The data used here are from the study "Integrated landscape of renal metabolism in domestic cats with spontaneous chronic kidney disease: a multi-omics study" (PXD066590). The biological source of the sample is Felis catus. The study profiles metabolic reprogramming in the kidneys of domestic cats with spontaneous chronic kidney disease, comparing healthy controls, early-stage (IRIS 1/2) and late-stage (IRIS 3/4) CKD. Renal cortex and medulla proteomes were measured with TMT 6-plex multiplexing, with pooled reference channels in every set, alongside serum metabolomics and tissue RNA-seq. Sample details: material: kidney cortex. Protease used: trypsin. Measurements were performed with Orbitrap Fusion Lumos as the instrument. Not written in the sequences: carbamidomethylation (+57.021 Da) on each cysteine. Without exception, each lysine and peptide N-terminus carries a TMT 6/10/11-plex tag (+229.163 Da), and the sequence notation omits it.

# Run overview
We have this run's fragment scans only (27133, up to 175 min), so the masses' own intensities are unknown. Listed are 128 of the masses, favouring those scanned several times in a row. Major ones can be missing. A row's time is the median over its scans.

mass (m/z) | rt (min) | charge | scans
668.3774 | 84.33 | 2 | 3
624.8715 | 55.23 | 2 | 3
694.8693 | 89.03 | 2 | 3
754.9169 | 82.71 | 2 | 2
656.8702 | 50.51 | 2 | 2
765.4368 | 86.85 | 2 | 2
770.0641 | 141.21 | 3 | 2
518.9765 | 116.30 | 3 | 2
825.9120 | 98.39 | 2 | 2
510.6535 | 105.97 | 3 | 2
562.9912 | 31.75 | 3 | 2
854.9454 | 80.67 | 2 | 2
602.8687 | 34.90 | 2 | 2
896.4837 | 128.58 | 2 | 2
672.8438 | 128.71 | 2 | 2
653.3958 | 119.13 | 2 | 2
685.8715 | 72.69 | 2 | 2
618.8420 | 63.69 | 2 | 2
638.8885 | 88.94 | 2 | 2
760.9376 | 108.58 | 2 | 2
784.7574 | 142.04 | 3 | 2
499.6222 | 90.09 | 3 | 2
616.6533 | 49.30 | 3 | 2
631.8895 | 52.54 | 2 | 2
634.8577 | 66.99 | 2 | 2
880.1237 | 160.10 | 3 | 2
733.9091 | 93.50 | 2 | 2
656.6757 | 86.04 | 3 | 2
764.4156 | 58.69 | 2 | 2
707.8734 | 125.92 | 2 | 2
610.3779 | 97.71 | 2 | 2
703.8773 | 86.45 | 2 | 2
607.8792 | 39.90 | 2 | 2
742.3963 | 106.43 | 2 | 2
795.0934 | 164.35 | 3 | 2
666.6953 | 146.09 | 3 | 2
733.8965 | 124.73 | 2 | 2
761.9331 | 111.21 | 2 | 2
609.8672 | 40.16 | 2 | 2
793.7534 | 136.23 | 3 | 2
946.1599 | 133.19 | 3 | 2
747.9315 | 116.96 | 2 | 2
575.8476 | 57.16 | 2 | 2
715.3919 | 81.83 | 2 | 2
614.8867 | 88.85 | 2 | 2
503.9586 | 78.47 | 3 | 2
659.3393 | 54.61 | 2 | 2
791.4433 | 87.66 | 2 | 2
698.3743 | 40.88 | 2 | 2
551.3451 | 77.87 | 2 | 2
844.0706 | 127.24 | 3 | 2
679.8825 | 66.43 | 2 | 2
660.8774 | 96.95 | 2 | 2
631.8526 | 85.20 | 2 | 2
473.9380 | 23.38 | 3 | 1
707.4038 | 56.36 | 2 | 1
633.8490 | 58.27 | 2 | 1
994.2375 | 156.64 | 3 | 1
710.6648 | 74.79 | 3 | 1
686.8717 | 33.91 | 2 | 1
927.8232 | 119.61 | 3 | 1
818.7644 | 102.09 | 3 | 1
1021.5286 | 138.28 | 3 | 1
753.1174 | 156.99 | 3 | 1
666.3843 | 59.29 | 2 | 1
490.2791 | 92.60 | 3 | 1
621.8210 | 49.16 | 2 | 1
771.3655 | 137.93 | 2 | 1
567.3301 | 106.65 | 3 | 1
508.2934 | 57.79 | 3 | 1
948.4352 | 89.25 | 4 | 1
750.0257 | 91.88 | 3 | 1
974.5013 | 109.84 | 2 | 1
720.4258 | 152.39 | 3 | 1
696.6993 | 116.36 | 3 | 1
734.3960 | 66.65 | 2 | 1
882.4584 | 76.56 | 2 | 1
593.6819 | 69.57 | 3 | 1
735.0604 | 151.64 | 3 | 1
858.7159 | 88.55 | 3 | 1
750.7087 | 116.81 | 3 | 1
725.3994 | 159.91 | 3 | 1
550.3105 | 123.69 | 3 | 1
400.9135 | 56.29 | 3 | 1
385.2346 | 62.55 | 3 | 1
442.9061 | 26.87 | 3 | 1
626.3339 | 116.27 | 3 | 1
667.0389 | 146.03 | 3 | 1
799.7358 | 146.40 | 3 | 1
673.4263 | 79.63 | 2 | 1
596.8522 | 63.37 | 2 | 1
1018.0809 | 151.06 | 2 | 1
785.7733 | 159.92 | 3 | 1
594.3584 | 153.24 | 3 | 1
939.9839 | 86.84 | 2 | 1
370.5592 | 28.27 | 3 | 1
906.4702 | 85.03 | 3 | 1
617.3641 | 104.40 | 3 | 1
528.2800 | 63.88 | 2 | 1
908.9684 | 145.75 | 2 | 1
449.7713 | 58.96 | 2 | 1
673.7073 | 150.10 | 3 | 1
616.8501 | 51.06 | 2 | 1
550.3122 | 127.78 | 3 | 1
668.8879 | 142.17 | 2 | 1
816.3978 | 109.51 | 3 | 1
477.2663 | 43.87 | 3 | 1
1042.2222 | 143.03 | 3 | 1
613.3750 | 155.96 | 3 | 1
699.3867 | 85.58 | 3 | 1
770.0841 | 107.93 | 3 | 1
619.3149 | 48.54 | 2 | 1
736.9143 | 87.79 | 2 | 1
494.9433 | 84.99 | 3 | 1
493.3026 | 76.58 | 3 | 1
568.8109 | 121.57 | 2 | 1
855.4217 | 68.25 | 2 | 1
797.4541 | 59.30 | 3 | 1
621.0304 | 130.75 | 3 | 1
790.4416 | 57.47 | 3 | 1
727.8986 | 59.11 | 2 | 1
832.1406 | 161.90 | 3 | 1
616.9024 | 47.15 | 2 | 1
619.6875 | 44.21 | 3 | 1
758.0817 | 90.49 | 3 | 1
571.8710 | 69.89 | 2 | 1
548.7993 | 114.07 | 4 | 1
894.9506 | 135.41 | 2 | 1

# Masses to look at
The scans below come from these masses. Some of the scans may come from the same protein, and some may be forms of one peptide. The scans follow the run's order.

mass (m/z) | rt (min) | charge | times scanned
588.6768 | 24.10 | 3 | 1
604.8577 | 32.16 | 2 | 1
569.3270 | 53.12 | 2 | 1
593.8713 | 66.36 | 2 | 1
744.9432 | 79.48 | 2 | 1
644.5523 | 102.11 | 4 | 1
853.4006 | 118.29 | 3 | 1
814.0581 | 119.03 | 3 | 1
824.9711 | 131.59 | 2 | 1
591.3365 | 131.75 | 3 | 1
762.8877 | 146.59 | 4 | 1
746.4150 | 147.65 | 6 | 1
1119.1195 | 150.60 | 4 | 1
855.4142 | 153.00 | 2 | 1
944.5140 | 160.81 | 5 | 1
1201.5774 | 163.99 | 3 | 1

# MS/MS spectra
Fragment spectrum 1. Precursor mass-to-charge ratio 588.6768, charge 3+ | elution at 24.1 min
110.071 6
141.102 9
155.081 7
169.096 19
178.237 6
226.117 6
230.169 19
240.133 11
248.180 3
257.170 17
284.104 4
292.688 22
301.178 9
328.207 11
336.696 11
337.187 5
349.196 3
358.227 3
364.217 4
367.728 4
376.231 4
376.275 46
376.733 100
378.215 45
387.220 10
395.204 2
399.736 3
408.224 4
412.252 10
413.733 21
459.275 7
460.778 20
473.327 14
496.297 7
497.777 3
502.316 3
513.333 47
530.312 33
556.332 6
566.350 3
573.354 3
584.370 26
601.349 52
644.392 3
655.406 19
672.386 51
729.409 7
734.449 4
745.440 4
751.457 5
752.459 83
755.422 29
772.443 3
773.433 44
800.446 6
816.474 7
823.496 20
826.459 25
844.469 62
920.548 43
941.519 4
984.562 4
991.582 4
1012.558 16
Interpretation: GATAAATAPAPAAHK
Conf.: 99%
Source protein: H15 domain-containing protein (H1-10, A0ABI7WWL9)
Fragment annotation: {"376.73": "y5^2", "752.46": "y5", "844.47": "b8", "601.35": "b5", "672.39": "b6", "513.33": "y2", "376.28": "y1", "773.43": "b7", "920.55": "y7", "530.31": "b4", "755.42": "b7-18", "584.37": "y3", "826.46": "b8-18", "292.69": "y3^2", "460.78": "y7^2", "823.50": "y6", "655.41": "y4", "169.10": "internal AP", "230.17": "intact tag", "257.17": "y2^2", "1012.56": "b10", "328.21": "y4^2", "240.13": "internal APA", "412.25": "y6^2", "141.10": "internal AP-28", "459.28": "b3", "496.30": "y8^2", "816.47": "a8", "110.07": "Imm-H", "337.19": "internal APAP", "745.44": "a7", "984.56": "a10", "941.52": "b9", "991.58": "y8", "408.22": "internal PAPAA", "358.23": "b2", "573.35": "a5", "644.39": "a6", "502.32": "a4"}

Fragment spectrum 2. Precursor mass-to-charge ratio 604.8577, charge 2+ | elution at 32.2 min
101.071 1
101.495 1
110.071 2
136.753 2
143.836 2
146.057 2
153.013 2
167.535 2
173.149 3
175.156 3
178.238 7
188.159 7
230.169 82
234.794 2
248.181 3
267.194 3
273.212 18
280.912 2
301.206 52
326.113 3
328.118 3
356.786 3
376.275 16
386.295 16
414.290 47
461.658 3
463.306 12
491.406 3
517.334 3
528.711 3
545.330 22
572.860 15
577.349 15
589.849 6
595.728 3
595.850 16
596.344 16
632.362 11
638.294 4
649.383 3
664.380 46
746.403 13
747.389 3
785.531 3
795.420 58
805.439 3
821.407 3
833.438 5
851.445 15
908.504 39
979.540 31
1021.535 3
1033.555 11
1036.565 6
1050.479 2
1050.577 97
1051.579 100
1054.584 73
Interpretation: AIMSNSK
Conf.: 99%
Source protein: a variant or close relative of Hemoglobin subunit beta-A/B (HBB, P07412)
Fragment annotation: {"230.17": "intact tag", "795.42": "y5", "301.21": "b1", "414.29": "b2", "664.38": "y4", "908.50": "y6", "545.33": "b3", "273.21": "a1", "596.34": "parent-17^2", "595.85": "parent-18^2", "376.28": "y1", "386.30": "a2", "577.35": "y3", "746.40": "b5", "463.31": "y2", "632.36": "b4", "833.44": "b6", "805.44": "a6", "517.33": "a3"}

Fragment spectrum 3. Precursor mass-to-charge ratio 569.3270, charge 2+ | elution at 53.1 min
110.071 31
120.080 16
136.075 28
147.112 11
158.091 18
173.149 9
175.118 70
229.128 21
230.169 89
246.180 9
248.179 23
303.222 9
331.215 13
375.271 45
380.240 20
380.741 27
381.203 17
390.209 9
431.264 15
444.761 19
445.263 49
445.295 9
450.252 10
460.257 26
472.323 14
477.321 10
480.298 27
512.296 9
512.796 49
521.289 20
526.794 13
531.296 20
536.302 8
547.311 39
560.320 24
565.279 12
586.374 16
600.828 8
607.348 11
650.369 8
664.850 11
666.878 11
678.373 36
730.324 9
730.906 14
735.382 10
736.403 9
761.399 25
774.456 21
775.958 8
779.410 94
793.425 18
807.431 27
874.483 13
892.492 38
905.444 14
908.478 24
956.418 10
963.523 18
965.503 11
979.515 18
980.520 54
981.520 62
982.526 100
Interpretation: TEAFTIAR
Conf.: 99%
Source protein: ATP binding cassette subfamily D member 1 (ABCD1, A0ABI7VXG5)
Fragment annotation: {"779.41": "b5", "230.17": "intact tag", "175.12": "y1", "892.49": "b6", "807.43": "y7", "460.26": "b2", "761.40": "b5-18", "560.32": "parent-18^2", "229.13": "y2-17", "531.30": "b3", "963.52": "b7", "158.09": "y1-17", "120.08": "Imm-F", "874.48": "b6-18", "331.22": "b1", "607.35": "y5", "303.22": "a1"}

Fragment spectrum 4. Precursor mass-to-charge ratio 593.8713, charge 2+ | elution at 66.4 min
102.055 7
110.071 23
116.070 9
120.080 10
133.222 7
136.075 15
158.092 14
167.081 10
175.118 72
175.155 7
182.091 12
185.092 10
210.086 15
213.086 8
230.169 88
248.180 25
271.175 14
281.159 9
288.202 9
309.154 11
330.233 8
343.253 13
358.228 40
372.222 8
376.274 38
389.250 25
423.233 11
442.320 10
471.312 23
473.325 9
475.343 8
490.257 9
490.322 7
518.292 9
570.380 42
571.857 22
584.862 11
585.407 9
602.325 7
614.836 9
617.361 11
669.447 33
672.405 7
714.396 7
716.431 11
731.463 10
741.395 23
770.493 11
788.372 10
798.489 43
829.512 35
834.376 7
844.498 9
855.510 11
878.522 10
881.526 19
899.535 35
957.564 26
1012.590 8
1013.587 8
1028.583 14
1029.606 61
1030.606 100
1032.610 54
Interpretation: QLVVETIR
Conf.: 99%
Source protein: H15 domain-containing protein (H1-10, A0ABI7WWL9)
Fragment annotation: {"230.17": "intact tag", "175.12": "y1", "798.49": "b5", "570.38": "b3", "358.23": "b1", "899.54": "b6", "829.51": "y7", "669.45": "b4", "389.25": "y3", "471.31": "b2", "881.53": "b6-18", "271.18": "y2-17", "158.09": "y1-17", "584.86": "parent-18^2", "617.36": "y5", "716.43": "y6", "770.49": "a5", "288.20": "y2", "518.29": "y4", "372.22": "y3-17", "330.23": "a1", "102.06": "Imm-E"}

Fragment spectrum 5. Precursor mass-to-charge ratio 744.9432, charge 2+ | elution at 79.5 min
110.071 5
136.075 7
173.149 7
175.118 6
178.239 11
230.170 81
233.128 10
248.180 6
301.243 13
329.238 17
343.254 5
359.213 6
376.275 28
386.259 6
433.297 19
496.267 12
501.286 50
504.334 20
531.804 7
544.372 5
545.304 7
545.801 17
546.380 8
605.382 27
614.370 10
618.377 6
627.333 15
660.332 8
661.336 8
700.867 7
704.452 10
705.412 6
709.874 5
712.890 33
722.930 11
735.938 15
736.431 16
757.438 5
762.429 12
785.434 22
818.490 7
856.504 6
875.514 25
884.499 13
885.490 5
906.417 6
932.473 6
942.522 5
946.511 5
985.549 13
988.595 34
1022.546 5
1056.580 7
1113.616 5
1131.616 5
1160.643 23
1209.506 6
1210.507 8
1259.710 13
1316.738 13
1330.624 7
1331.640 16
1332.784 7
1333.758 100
Interpretation: VGDLGNVTAGK
Conf.: 99%
Source protein: Superoxide dismutase [Cu-Zn] (A0ABI7XFM9)
Fragment annotation: {"230.17": "intact tag", "501.29": "b3", "988.60": "y8", "376.28": "y1", "605.38": "y4", "875.51": "y7", "1160.64": "y10", "785.43": "b6", "504.33": "y3", "433.30": "y2", "329.24": "b1", "736.43": "parent-17^2", "735.94": "parent-18^2", "301.24": "a1", "985.55": "b8", "884.50": "b7", "614.37": "b4", "704.45": "y5", "818.49": "y6", "1056.58": "b9", "856.50": "a7", "386.26": "b2", "757.44": "a6", "1113.62": "b10", "885.49": "b7 M+1"}

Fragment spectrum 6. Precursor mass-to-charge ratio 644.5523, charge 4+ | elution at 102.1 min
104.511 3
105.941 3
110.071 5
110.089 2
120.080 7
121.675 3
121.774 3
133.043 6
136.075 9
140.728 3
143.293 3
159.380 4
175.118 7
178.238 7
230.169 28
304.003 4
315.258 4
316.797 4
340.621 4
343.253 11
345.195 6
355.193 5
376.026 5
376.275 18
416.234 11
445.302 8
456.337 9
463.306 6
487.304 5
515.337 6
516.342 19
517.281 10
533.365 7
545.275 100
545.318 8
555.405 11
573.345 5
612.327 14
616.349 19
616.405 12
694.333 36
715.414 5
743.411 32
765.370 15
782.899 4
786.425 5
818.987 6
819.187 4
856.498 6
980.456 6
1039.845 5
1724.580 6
Interpretation: DAEVVLCGGTESM(ox)SQAPYCVR with an M+1 precursor
Conf.: 90%
Source protein: Acetyl-CoA acyltransferase 2 (ACAA2, A0ABI7Y556)
Fragment annotation: {"545.28": "b3", "694.33": "y5", "743.41": "b5", "230.17": "intact tag", "765.37": "y6", "416.23": "b2", "517.28": "a3", "136.08": "Imm-Y", "175.12": "y1", "980.46": "y8", "856.50": "b6", "133.04": "Imm-C(cam)", "345.20": "b1", "715.41": "a5"}

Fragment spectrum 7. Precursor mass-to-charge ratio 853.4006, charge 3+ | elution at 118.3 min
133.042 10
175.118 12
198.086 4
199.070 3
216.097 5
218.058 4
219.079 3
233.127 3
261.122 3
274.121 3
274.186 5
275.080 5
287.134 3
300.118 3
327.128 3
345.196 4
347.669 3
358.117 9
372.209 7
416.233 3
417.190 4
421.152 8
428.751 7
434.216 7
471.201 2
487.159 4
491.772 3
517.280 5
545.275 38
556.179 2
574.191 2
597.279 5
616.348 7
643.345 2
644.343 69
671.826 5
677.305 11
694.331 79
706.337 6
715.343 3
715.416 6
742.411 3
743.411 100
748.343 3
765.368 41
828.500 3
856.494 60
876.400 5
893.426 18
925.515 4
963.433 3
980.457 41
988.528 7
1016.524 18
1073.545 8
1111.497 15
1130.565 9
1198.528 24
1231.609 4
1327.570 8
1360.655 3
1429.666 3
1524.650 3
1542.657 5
Interpretation: DAEVVLCGGTESMSQAPYCVR
Conf.: 99%
Source protein: Acetyl-CoA acyltransferase 2 (ACAA2, A0ABI7Y556)
Fragment annotation: {"743.41": "b5", "694.33": "y5", "644.34": "b4", "856.49": "b6", "980.46": "y8", "765.37": "y6", "545.28": "b3", "1198.53": "y10", "893.43": "y7", "1016.52": "b7", "1111.50": "y9", "175.12": "y1", "677.31": "y5-17", "133.04": "Imm-C(cam)", "1130.57": "b9", "1327.57": "y11", "421.15": "internal PYC", "1073.55": "b8", "434.22": "y3", "616.35": "a4", "988.53": "a7", "715.42": "a5", "216.10": "internal SQ", "275.08": "internal CGG", "274.19": "y2", "597.28": "y4", "517.28": "a3", "1542.66": "y14", "876.40": "y7-17", "218.06": "internal CG", "1231.61": "b10", "417.19": "y3-17", "345.20": "b1", "198.09": "internal SQ-18", "1360.66": "b11", "748.34": "y6-17", "416.23": "b2", "233.13": "internal PY-28", "261.12": "internal PY", "828.50": "a6", "1429.67": "b12-18", "274.12": "internal LC", "347.67": "y5^2", "287.13": "internal SQA", "963.43": "y8-17", "219.08": "internal SM", "1524.65": "y14-18"}

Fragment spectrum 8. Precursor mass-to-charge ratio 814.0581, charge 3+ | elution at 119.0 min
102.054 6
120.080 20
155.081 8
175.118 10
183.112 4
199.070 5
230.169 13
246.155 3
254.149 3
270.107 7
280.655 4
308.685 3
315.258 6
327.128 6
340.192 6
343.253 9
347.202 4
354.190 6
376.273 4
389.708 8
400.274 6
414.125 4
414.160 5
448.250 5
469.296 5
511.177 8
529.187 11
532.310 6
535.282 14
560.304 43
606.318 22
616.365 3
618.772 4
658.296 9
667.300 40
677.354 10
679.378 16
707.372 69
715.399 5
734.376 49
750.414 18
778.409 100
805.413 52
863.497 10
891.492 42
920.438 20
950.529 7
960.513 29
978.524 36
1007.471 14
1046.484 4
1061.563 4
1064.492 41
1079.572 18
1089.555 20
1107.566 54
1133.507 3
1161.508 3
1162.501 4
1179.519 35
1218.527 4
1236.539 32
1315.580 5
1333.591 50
Interpretation: IGCFALSEPGN(deam)GSDAGAASTTAR
Conf.: 40%
Runners-up: something else (confidence 60%)
Source protein: short-chain acyl-CoA dehydrogenase (ACADS, A0ABI7YVR7), if the peptide is right
Fragment annotation: {"778.41": "b5", "707.37": "b4", "1107.57": "b8", "805.41": "y9", "1333.59": "y15", "734.38": "y8", "560.30": "b3", "891.49": "b6", "1064.49": "y12", "667.30": "y15^2", "978.52": "b7", "1179.52": "y13", "1236.54": "y14", "960.51": "b7-18", "606.32": "y6", "920.44": "y10", "1089.56": "b8-18", "120.08": "Imm-F", "750.41": "a5", "1079.57": "a8", "679.38": "a4", "1007.47": "y11", "535.28": "y5", "230.17": "intact tag", "529.19": "internal PGN(deam)GSD", "677.35": "y7", "175.12": "y1", "863.50": "a6", "658.30": "y15-18^2", "343.25": "b1", "155.08": "internal PG", "270.11": "internal PGN(deam)", "950.53": "a7", "102.05": "Imm-E", "400.27": "b2", "532.31": "a3", "327.13": "internal PGN(deam)G", "315.26": "a1", "414.16": "internal PGN(deam)GS", "1315.58": "y15-18", "448.25": "y4", "1218.53": "y14-18", "347.20": "y3", "1046.48": "y12-18", "618.77": "y14^2", "1162.50": "y13-17", "246.16": "y2", "1161.51": "y13-18"}

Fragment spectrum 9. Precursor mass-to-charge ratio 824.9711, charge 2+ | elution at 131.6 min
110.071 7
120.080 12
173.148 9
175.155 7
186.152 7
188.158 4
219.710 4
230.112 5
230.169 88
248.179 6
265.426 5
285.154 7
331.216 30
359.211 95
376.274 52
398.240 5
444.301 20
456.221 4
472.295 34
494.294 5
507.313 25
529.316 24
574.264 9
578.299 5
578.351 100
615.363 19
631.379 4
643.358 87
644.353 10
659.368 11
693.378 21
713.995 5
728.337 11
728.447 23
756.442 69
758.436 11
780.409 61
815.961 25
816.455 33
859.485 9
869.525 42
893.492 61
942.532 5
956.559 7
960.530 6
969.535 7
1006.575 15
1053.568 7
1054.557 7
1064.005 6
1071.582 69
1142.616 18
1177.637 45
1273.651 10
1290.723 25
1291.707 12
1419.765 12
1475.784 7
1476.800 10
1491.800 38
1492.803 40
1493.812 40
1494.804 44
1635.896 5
Interpretation: EIGNIISDAMK
Conf.: 99%
Source protein: 60 kDa heat shock protein, mitochondrial (A0ABI7YC12)
Fragment annotation: {"578.35": "y3", "359.21": "b1", "230.17": "intact tag", "643.36": "b4", "756.44": "b5", "1071.58": "b8", "780.41": "y5", "893.49": "y6", "376.27": "y1", "1177.64": "y9", "869.53": "b6", "472.30": "b2", "816.46": "parent-17^2", "331.22": "a1", "1290.72": "y10", "507.31": "y2", "815.96": "parent-18^2", "529.32": "b3", "728.45": "a5", "693.38": "y4", "444.30": "a2", "615.36": "a4", "1142.62": "b9", "1006.58": "y7", "1291.71": "y10 M+1", "644.35": "b4 M+1", "1273.65": "b10", "285.15": "internal IGN", "1053.57": "b8-18", "956.56": "b7", "1054.56": "b8-17", "398.24": "internal IGNI"}

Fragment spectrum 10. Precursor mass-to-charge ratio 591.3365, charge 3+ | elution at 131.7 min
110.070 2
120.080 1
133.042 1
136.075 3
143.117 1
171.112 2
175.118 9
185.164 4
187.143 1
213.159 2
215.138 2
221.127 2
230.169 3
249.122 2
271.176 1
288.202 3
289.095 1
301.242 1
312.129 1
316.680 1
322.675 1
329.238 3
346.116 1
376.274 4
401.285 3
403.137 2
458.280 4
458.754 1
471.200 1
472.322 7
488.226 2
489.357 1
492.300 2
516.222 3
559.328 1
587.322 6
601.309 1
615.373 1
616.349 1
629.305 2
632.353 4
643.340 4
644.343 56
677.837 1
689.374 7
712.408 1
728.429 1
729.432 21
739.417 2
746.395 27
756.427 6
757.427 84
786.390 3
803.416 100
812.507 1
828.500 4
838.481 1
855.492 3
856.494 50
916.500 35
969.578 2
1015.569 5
Interpretation: VEEGIVLGGGCALLR
Conf.: 99%
Source protein: 60 kDa heat shock protein, mitochondrial (A0ABI7YC12)
Fragment annotation: {"803.42": "y8", "757.43": "b5", "644.34": "b4", "856.49": "b6", "916.50": "y9", "746.40": "y7", "729.43": "a5", "175.12": "y1", "689.37": "y6", "472.32": "y4", "587.32": "b3", "1015.57": "y10", "632.35": "y5", "185.16": "internal IV-28", "828.50": "a6", "458.28": "b2", "401.29": "y3", "230.17": "intact tag", "329.24": "b1", "786.39": "y8-17", "288.20": "y2", "969.58": "b7", "171.11": "internal GI", "213.16": "internal IV", "739.42": "b5-18", "458.75": "y9^2", "346.12": "internal GGCA", "616.35": "a4", "143.12": "internal GI-28", "301.24": "a1", "838.48": "b6-18", "316.68": "y5^2", "289.10": "internal GCA", "271.18": "y2-17", "559.33": "a3", "133.04": "Imm-C(cam)"}

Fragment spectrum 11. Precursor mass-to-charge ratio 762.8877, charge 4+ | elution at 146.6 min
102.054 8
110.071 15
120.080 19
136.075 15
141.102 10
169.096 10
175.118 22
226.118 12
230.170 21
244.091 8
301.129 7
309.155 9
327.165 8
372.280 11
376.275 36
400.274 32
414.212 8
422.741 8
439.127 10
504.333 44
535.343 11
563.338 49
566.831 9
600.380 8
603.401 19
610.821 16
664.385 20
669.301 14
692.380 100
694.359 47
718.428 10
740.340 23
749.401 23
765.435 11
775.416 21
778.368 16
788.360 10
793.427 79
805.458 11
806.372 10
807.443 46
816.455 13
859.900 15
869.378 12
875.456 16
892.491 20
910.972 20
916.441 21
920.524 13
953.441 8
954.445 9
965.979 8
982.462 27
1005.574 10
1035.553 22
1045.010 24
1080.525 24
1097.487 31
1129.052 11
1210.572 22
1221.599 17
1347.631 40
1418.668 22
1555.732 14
Interpretation: FTSELLDQGASQCYDVLSSDVQK
Conf.: 99%
Source protein: Dihydroxyacetone phosphate acyltransferase (GNPAT, A0ABI7XL19)
Fragment annotation: {"694.36": "b4", "807.44": "b5", "504.33": "y2", "376.28": "y1", "1035.55": "b7", "230.17": "intact tag", "892.49": "y6", "120.08": "Imm-F", "603.40": "y3", "136.08": "Imm-Y", "920.52": "b6", "805.46": "y5", "1005.57": "y7", "439.13": "internal CYD", "718.43": "y4", "102.05": "Imm-E"}
Likely co-fragmented peptide: GIYETPAGTVLYHAHLDIEAFTMDR (4+), giving y1 175.12, b2 400.27, b3 563.34, y5 669.30, b4 692.38, y6 740.34, b5 793.43, y7 869.38, y8 982.46, y9 1097.49, y10 1210.57, y11 1347.63, y12 1418.67, y13 1555.73

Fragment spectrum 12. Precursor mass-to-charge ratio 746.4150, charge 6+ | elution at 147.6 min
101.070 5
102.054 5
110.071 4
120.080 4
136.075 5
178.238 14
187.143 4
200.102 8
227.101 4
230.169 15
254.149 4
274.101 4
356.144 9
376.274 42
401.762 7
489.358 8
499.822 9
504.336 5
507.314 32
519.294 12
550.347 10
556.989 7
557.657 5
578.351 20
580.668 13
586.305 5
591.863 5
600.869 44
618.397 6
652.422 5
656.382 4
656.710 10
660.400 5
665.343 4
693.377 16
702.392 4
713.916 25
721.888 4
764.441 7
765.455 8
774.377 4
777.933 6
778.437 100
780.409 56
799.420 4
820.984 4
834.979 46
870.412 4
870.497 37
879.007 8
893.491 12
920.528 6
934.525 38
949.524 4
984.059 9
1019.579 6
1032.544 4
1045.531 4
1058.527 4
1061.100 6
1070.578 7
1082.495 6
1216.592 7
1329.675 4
Compared with scan 9, this peptide measures about 2824.52 Da heavier. The peaks in common include that scan's y1, y2, y3, y4, y5 and y6.
Interpretation: QSKPVTTPEEIAQVATISAN(deam)GDKEIGNIISDAMK
Conf.: 85%
Runners-up: QSKPVTTPEEIAQVATISANGDKEIGN(deam)IISDAMK (confidence 15%)
The site of the modification is ambiguous.
Source protein: 60 kDa heat shock protein, mitochondrial (A0ABI7YC12)
Fragment annotation, assuming the first: {"778.44": "b10^2", "780.41": "y5", "834.98": "b11^2", "600.87": "b7^2", "376.27": "y1", "934.53": "b13^2", "870.50": "b12^2", "507.31": "y2", "713.92": "b9^2", "578.35": "y3", "693.38": "y4", "230.17": "intact tag", "893.49": "y6", "550.35": "b6^2", "984.06": "b14^2", "356.14": "internal PEE", "499.82": "b5^2", "200.10": "internal AQ", "401.76": "b3^2", "1019.58": "b15^2", "1061.10": "b16-18^2", "591.86": "b7-18^2", "101.07": "Imm-Q", "102.05": "Imm-E", "1032.54": "y15^2", "274.10": "internal SAN(deam)", "227.10": "internal PE"}

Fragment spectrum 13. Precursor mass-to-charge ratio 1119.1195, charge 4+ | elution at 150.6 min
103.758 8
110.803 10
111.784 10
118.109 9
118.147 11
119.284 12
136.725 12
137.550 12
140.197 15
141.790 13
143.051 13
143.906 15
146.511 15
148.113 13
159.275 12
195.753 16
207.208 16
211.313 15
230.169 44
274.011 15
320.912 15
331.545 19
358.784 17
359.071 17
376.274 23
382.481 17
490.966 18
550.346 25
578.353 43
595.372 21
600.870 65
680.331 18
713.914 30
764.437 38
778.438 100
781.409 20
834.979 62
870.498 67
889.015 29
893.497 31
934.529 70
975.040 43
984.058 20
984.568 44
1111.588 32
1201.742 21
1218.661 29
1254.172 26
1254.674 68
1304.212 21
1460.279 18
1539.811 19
The same neutral mass as scan 12, in a different charge state, but 3 min later. The peaks in common include that scan's b10^2, b11^2, b12^2, b13^2, b14^2, y1, y3 and y6.
Interpretation: QSKPVTTPEEIAQVATISAN(deam)GDKEIGNIISDAMK
Conf.: 90%
Source protein: 60 kDa heat shock protein, mitochondrial (A0ABI7YC12)
Fragment annotation: {"778.44": "b10^2", "934.53": "b13^2", "1254.67": "b20-17^2", "870.50": "b12^2", "600.87": "b7^2", "834.98": "b11^2", "984.57": "b14^2 M+1", "230.17": "intact tag", "578.35": "y3", "975.04": "y14^2", "1111.59": "y17^2", "893.50": "y6", "713.91": "b9^2", "889.02": "y12^2", "1218.66": "y19^2", "1254.17": "y20^2", "550.35": "b6^2", "376.27": "y1", "984.06": "b14^2"}

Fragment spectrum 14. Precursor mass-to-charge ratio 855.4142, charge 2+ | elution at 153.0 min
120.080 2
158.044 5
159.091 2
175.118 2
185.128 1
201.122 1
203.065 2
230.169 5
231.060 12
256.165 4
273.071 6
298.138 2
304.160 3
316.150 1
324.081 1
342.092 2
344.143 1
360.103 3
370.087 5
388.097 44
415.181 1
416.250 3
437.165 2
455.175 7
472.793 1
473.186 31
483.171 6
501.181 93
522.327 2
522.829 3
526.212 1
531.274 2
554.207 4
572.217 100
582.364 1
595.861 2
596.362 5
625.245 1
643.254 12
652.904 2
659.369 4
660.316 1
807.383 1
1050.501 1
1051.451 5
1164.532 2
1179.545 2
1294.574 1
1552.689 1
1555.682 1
Interpretation: WDEFEDILEER
Conf.: 90%
Source protein: Dihydroxyacetone phosphate acyltransferase (GNPAT, A0ABI7XL19)
Fragment annotation: {"1051.45": "b6", "230.17": "intact tag", "659.37": "y5", "416.25": "b1", "304.16": "y2", "531.27": "b2", "175.12": "y1", "120.08": "Imm-F", "1179.55": "y9", "1164.53": "b7", "159.09": "Imm-W", "660.32": "b3", "807.38": "b4", "1294.57": "y10", "1050.50": "y8"}

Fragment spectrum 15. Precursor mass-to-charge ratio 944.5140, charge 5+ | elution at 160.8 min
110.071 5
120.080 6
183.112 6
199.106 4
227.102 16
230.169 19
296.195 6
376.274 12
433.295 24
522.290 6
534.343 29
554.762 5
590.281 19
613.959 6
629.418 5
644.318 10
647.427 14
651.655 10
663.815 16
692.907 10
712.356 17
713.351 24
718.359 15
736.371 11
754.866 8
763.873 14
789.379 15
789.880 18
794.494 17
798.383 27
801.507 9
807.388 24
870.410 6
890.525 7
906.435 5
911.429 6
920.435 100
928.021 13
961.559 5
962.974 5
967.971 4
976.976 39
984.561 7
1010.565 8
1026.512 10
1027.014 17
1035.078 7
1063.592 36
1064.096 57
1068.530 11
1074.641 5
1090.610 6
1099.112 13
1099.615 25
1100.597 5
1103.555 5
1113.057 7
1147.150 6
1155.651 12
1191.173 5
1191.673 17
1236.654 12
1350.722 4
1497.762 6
Interpretation: NDANPETHAFVTSPEIVTALAIAGTLKFNPETDFLTGK with an M+1 precursor
Conf.: 99%
Source protein: Aconitate hydratase, mitochondrial (ACO2, A0ABI8ADN6)
Fragment annotation: {"920.44": "b15^2", "1064.10": "y15^2 M+1", "976.98": "b16^2", "1063.59": "y15^2", "534.34": "y3", "798.38": "b13-18^2", "1099.62": "y16^2 M+1", "433.30": "y2", "713.35": "b11^2", "807.39": "b13^2", "590.28": "b9^2", "230.17": "intact tag", "1191.67": "y18^2 M+1", "1027.01": "b17^2 M+1", "794.49": "y5", "227.10": "internal PE", "663.82": "b10^2", "763.87": "b12^2", "647.43": "y4", "1099.11": "y16^2", "928.02": "y12^2", "1155.65": "y17^2", "376.27": "y1", "1236.65": "y9", "1068.53": "b18-17^2", "1026.51": "b17^2", "644.32": "b4", "1010.57": "y7", "754.87": "b12-18^2", "984.56": "y13^2", "1035.08": "y14^2", "1147.15": "y17-17^2", "870.41": "b6", "120.08": "Imm-F", "1497.76": "y11", "911.43": "b15-18^2", "110.07": "Imm-H", "1103.56": "b19-18^2", "554.76": "b8^2", "629.42": "y4-18", "1191.17": "y18^2", "967.97": "b16-18^2", "199.11": "internal PE-28"}

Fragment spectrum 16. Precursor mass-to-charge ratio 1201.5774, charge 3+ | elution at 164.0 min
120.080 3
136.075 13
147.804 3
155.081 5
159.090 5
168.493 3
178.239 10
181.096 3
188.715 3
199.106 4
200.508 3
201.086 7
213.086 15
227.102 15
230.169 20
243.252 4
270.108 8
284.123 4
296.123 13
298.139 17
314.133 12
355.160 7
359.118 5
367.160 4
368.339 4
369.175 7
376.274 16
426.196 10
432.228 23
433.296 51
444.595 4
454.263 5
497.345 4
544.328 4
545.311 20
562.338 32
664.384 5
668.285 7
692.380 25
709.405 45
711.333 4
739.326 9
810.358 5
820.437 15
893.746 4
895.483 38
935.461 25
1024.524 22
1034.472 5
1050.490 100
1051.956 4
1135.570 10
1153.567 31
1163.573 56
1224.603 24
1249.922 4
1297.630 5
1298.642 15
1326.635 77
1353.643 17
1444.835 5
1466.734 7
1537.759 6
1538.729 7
Interpretation: SDLFQDDLYPDTAGPEAALEAEEWFEGK with an M+1 precursor
Conf.: 85%
Runners-up: something else (confidence 15%)
Source protein: Coronin (A0ABI8A3Z4)
Fragment annotation: {"1050.49": "b7", "1326.64": "b9", "1163.57": "b8", "433.30": "y2", "709.41": "y4", "895.48": "y5", "562.34": "y3", "1153.57": "y7", "935.46": "b6", "692.38": "b4", "1224.60": "y8", "432.23": "b2", "1024.52": "y6", "545.31": "b3", "230.17": "intact tag", "1353.64": "y9", "298.14": "internal PEA", "376.27": "y1", "1298.64": "a9", "227.10": "internal PE", "820.44": "b5", "213.09": "internal PD", "136.08": "Imm-Y", "296.12": "internal PDT-18", "314.13": "internal PDT", "1135.57": "a8", "369.18": "internal PEAA", "355.16": "internal AGPE", "201.09": "internal EA", "1466.73": "y10", "1537.76": "y11", "155.08": "internal GP", "664.38": "a4", "359.12": "internal QDD", "159.09": "Imm-W", "199.11": "internal PE-28", "544.33": "y3-18", "284.12": "internal GPE", "120.08": "Imm-F"}

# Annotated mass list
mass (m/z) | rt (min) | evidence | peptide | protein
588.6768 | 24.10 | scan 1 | GATAAATAPAPAAHK | H1-10
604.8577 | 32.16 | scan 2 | AIMSNSK | a variant or close relative of HBB
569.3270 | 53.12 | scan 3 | TEAFTIAR | ABCD1
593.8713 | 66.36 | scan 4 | QLVVETIR | H1-10
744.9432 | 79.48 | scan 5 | VGDLGNVTAGK | Superoxide dismutase [Cu-Zn] (A0ABI7XFM9)
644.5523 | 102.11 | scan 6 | DAEVVLCGGTESM(ox)SQAPYCVR with an M+1 precursor | ACAA2
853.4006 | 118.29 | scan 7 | DAEVVLCGGTESMSQAPYCVR | ACAA2
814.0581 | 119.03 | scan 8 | IGCFALSEPGN(deam)GSDAGAASTTAR (only a guess) | ACADS, if the peptide is right
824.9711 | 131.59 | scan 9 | EIGNIISDAMK | 60 kDa heat shock protein, mitochondrial (A0ABI7YC12)
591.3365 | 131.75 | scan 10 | VEEGIVLGGGCALLR | 60 kDa heat shock protein, mitochondrial (A0ABI7YC12)
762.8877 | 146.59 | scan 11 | FTSELLDQGASQCYDVLSSDVQK | GNPAT
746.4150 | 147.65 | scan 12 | QSKPVTTPEEIAQVATISAN(deam)GDKEIGNIISDAMK (site uncertain) | 60 kDa heat shock protein, mitochondrial (A0ABI7YC12)
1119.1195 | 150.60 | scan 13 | QSKPVTTPEEIAQVATISAN(deam)GDKEIGNIISDAMK | 60 kDa heat shock protein, mitochondrial (A0ABI7YC12)
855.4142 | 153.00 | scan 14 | WDEFEDILEER | GNPAT
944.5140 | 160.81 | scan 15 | NDANPETHAFVTSPEIVTALAIAGTLKFNPETDFLTGK with an M+1 precursor | ACO2
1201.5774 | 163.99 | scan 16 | SDLFQDDLYPDTAGPEAALEAEEWFEGK with an M+1 precursor | Coronin (A0ABI8A3Z4)

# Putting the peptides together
- Scans 1 and 4: 2 peptides of H15 domain-containing protein (H1-10, A0ABI7WWL9). These scans cover residues 50-57 and 129-143 of its 213 residues.
- Scans 9, 10, 12 and 13: 3 peptides of 60 kDa heat shock protein, mitochondrial (A0ABI7YC12). These scans cover residues 158-191 and 422-436 of its 563 residues.
- Scans 11 and 14: 2 peptides of Dihydroxyacetone phosphate acyltransferase (GNPAT, A0ABI7XL19). These scans cover residues 32-42 and 607-629 of its 680 residues.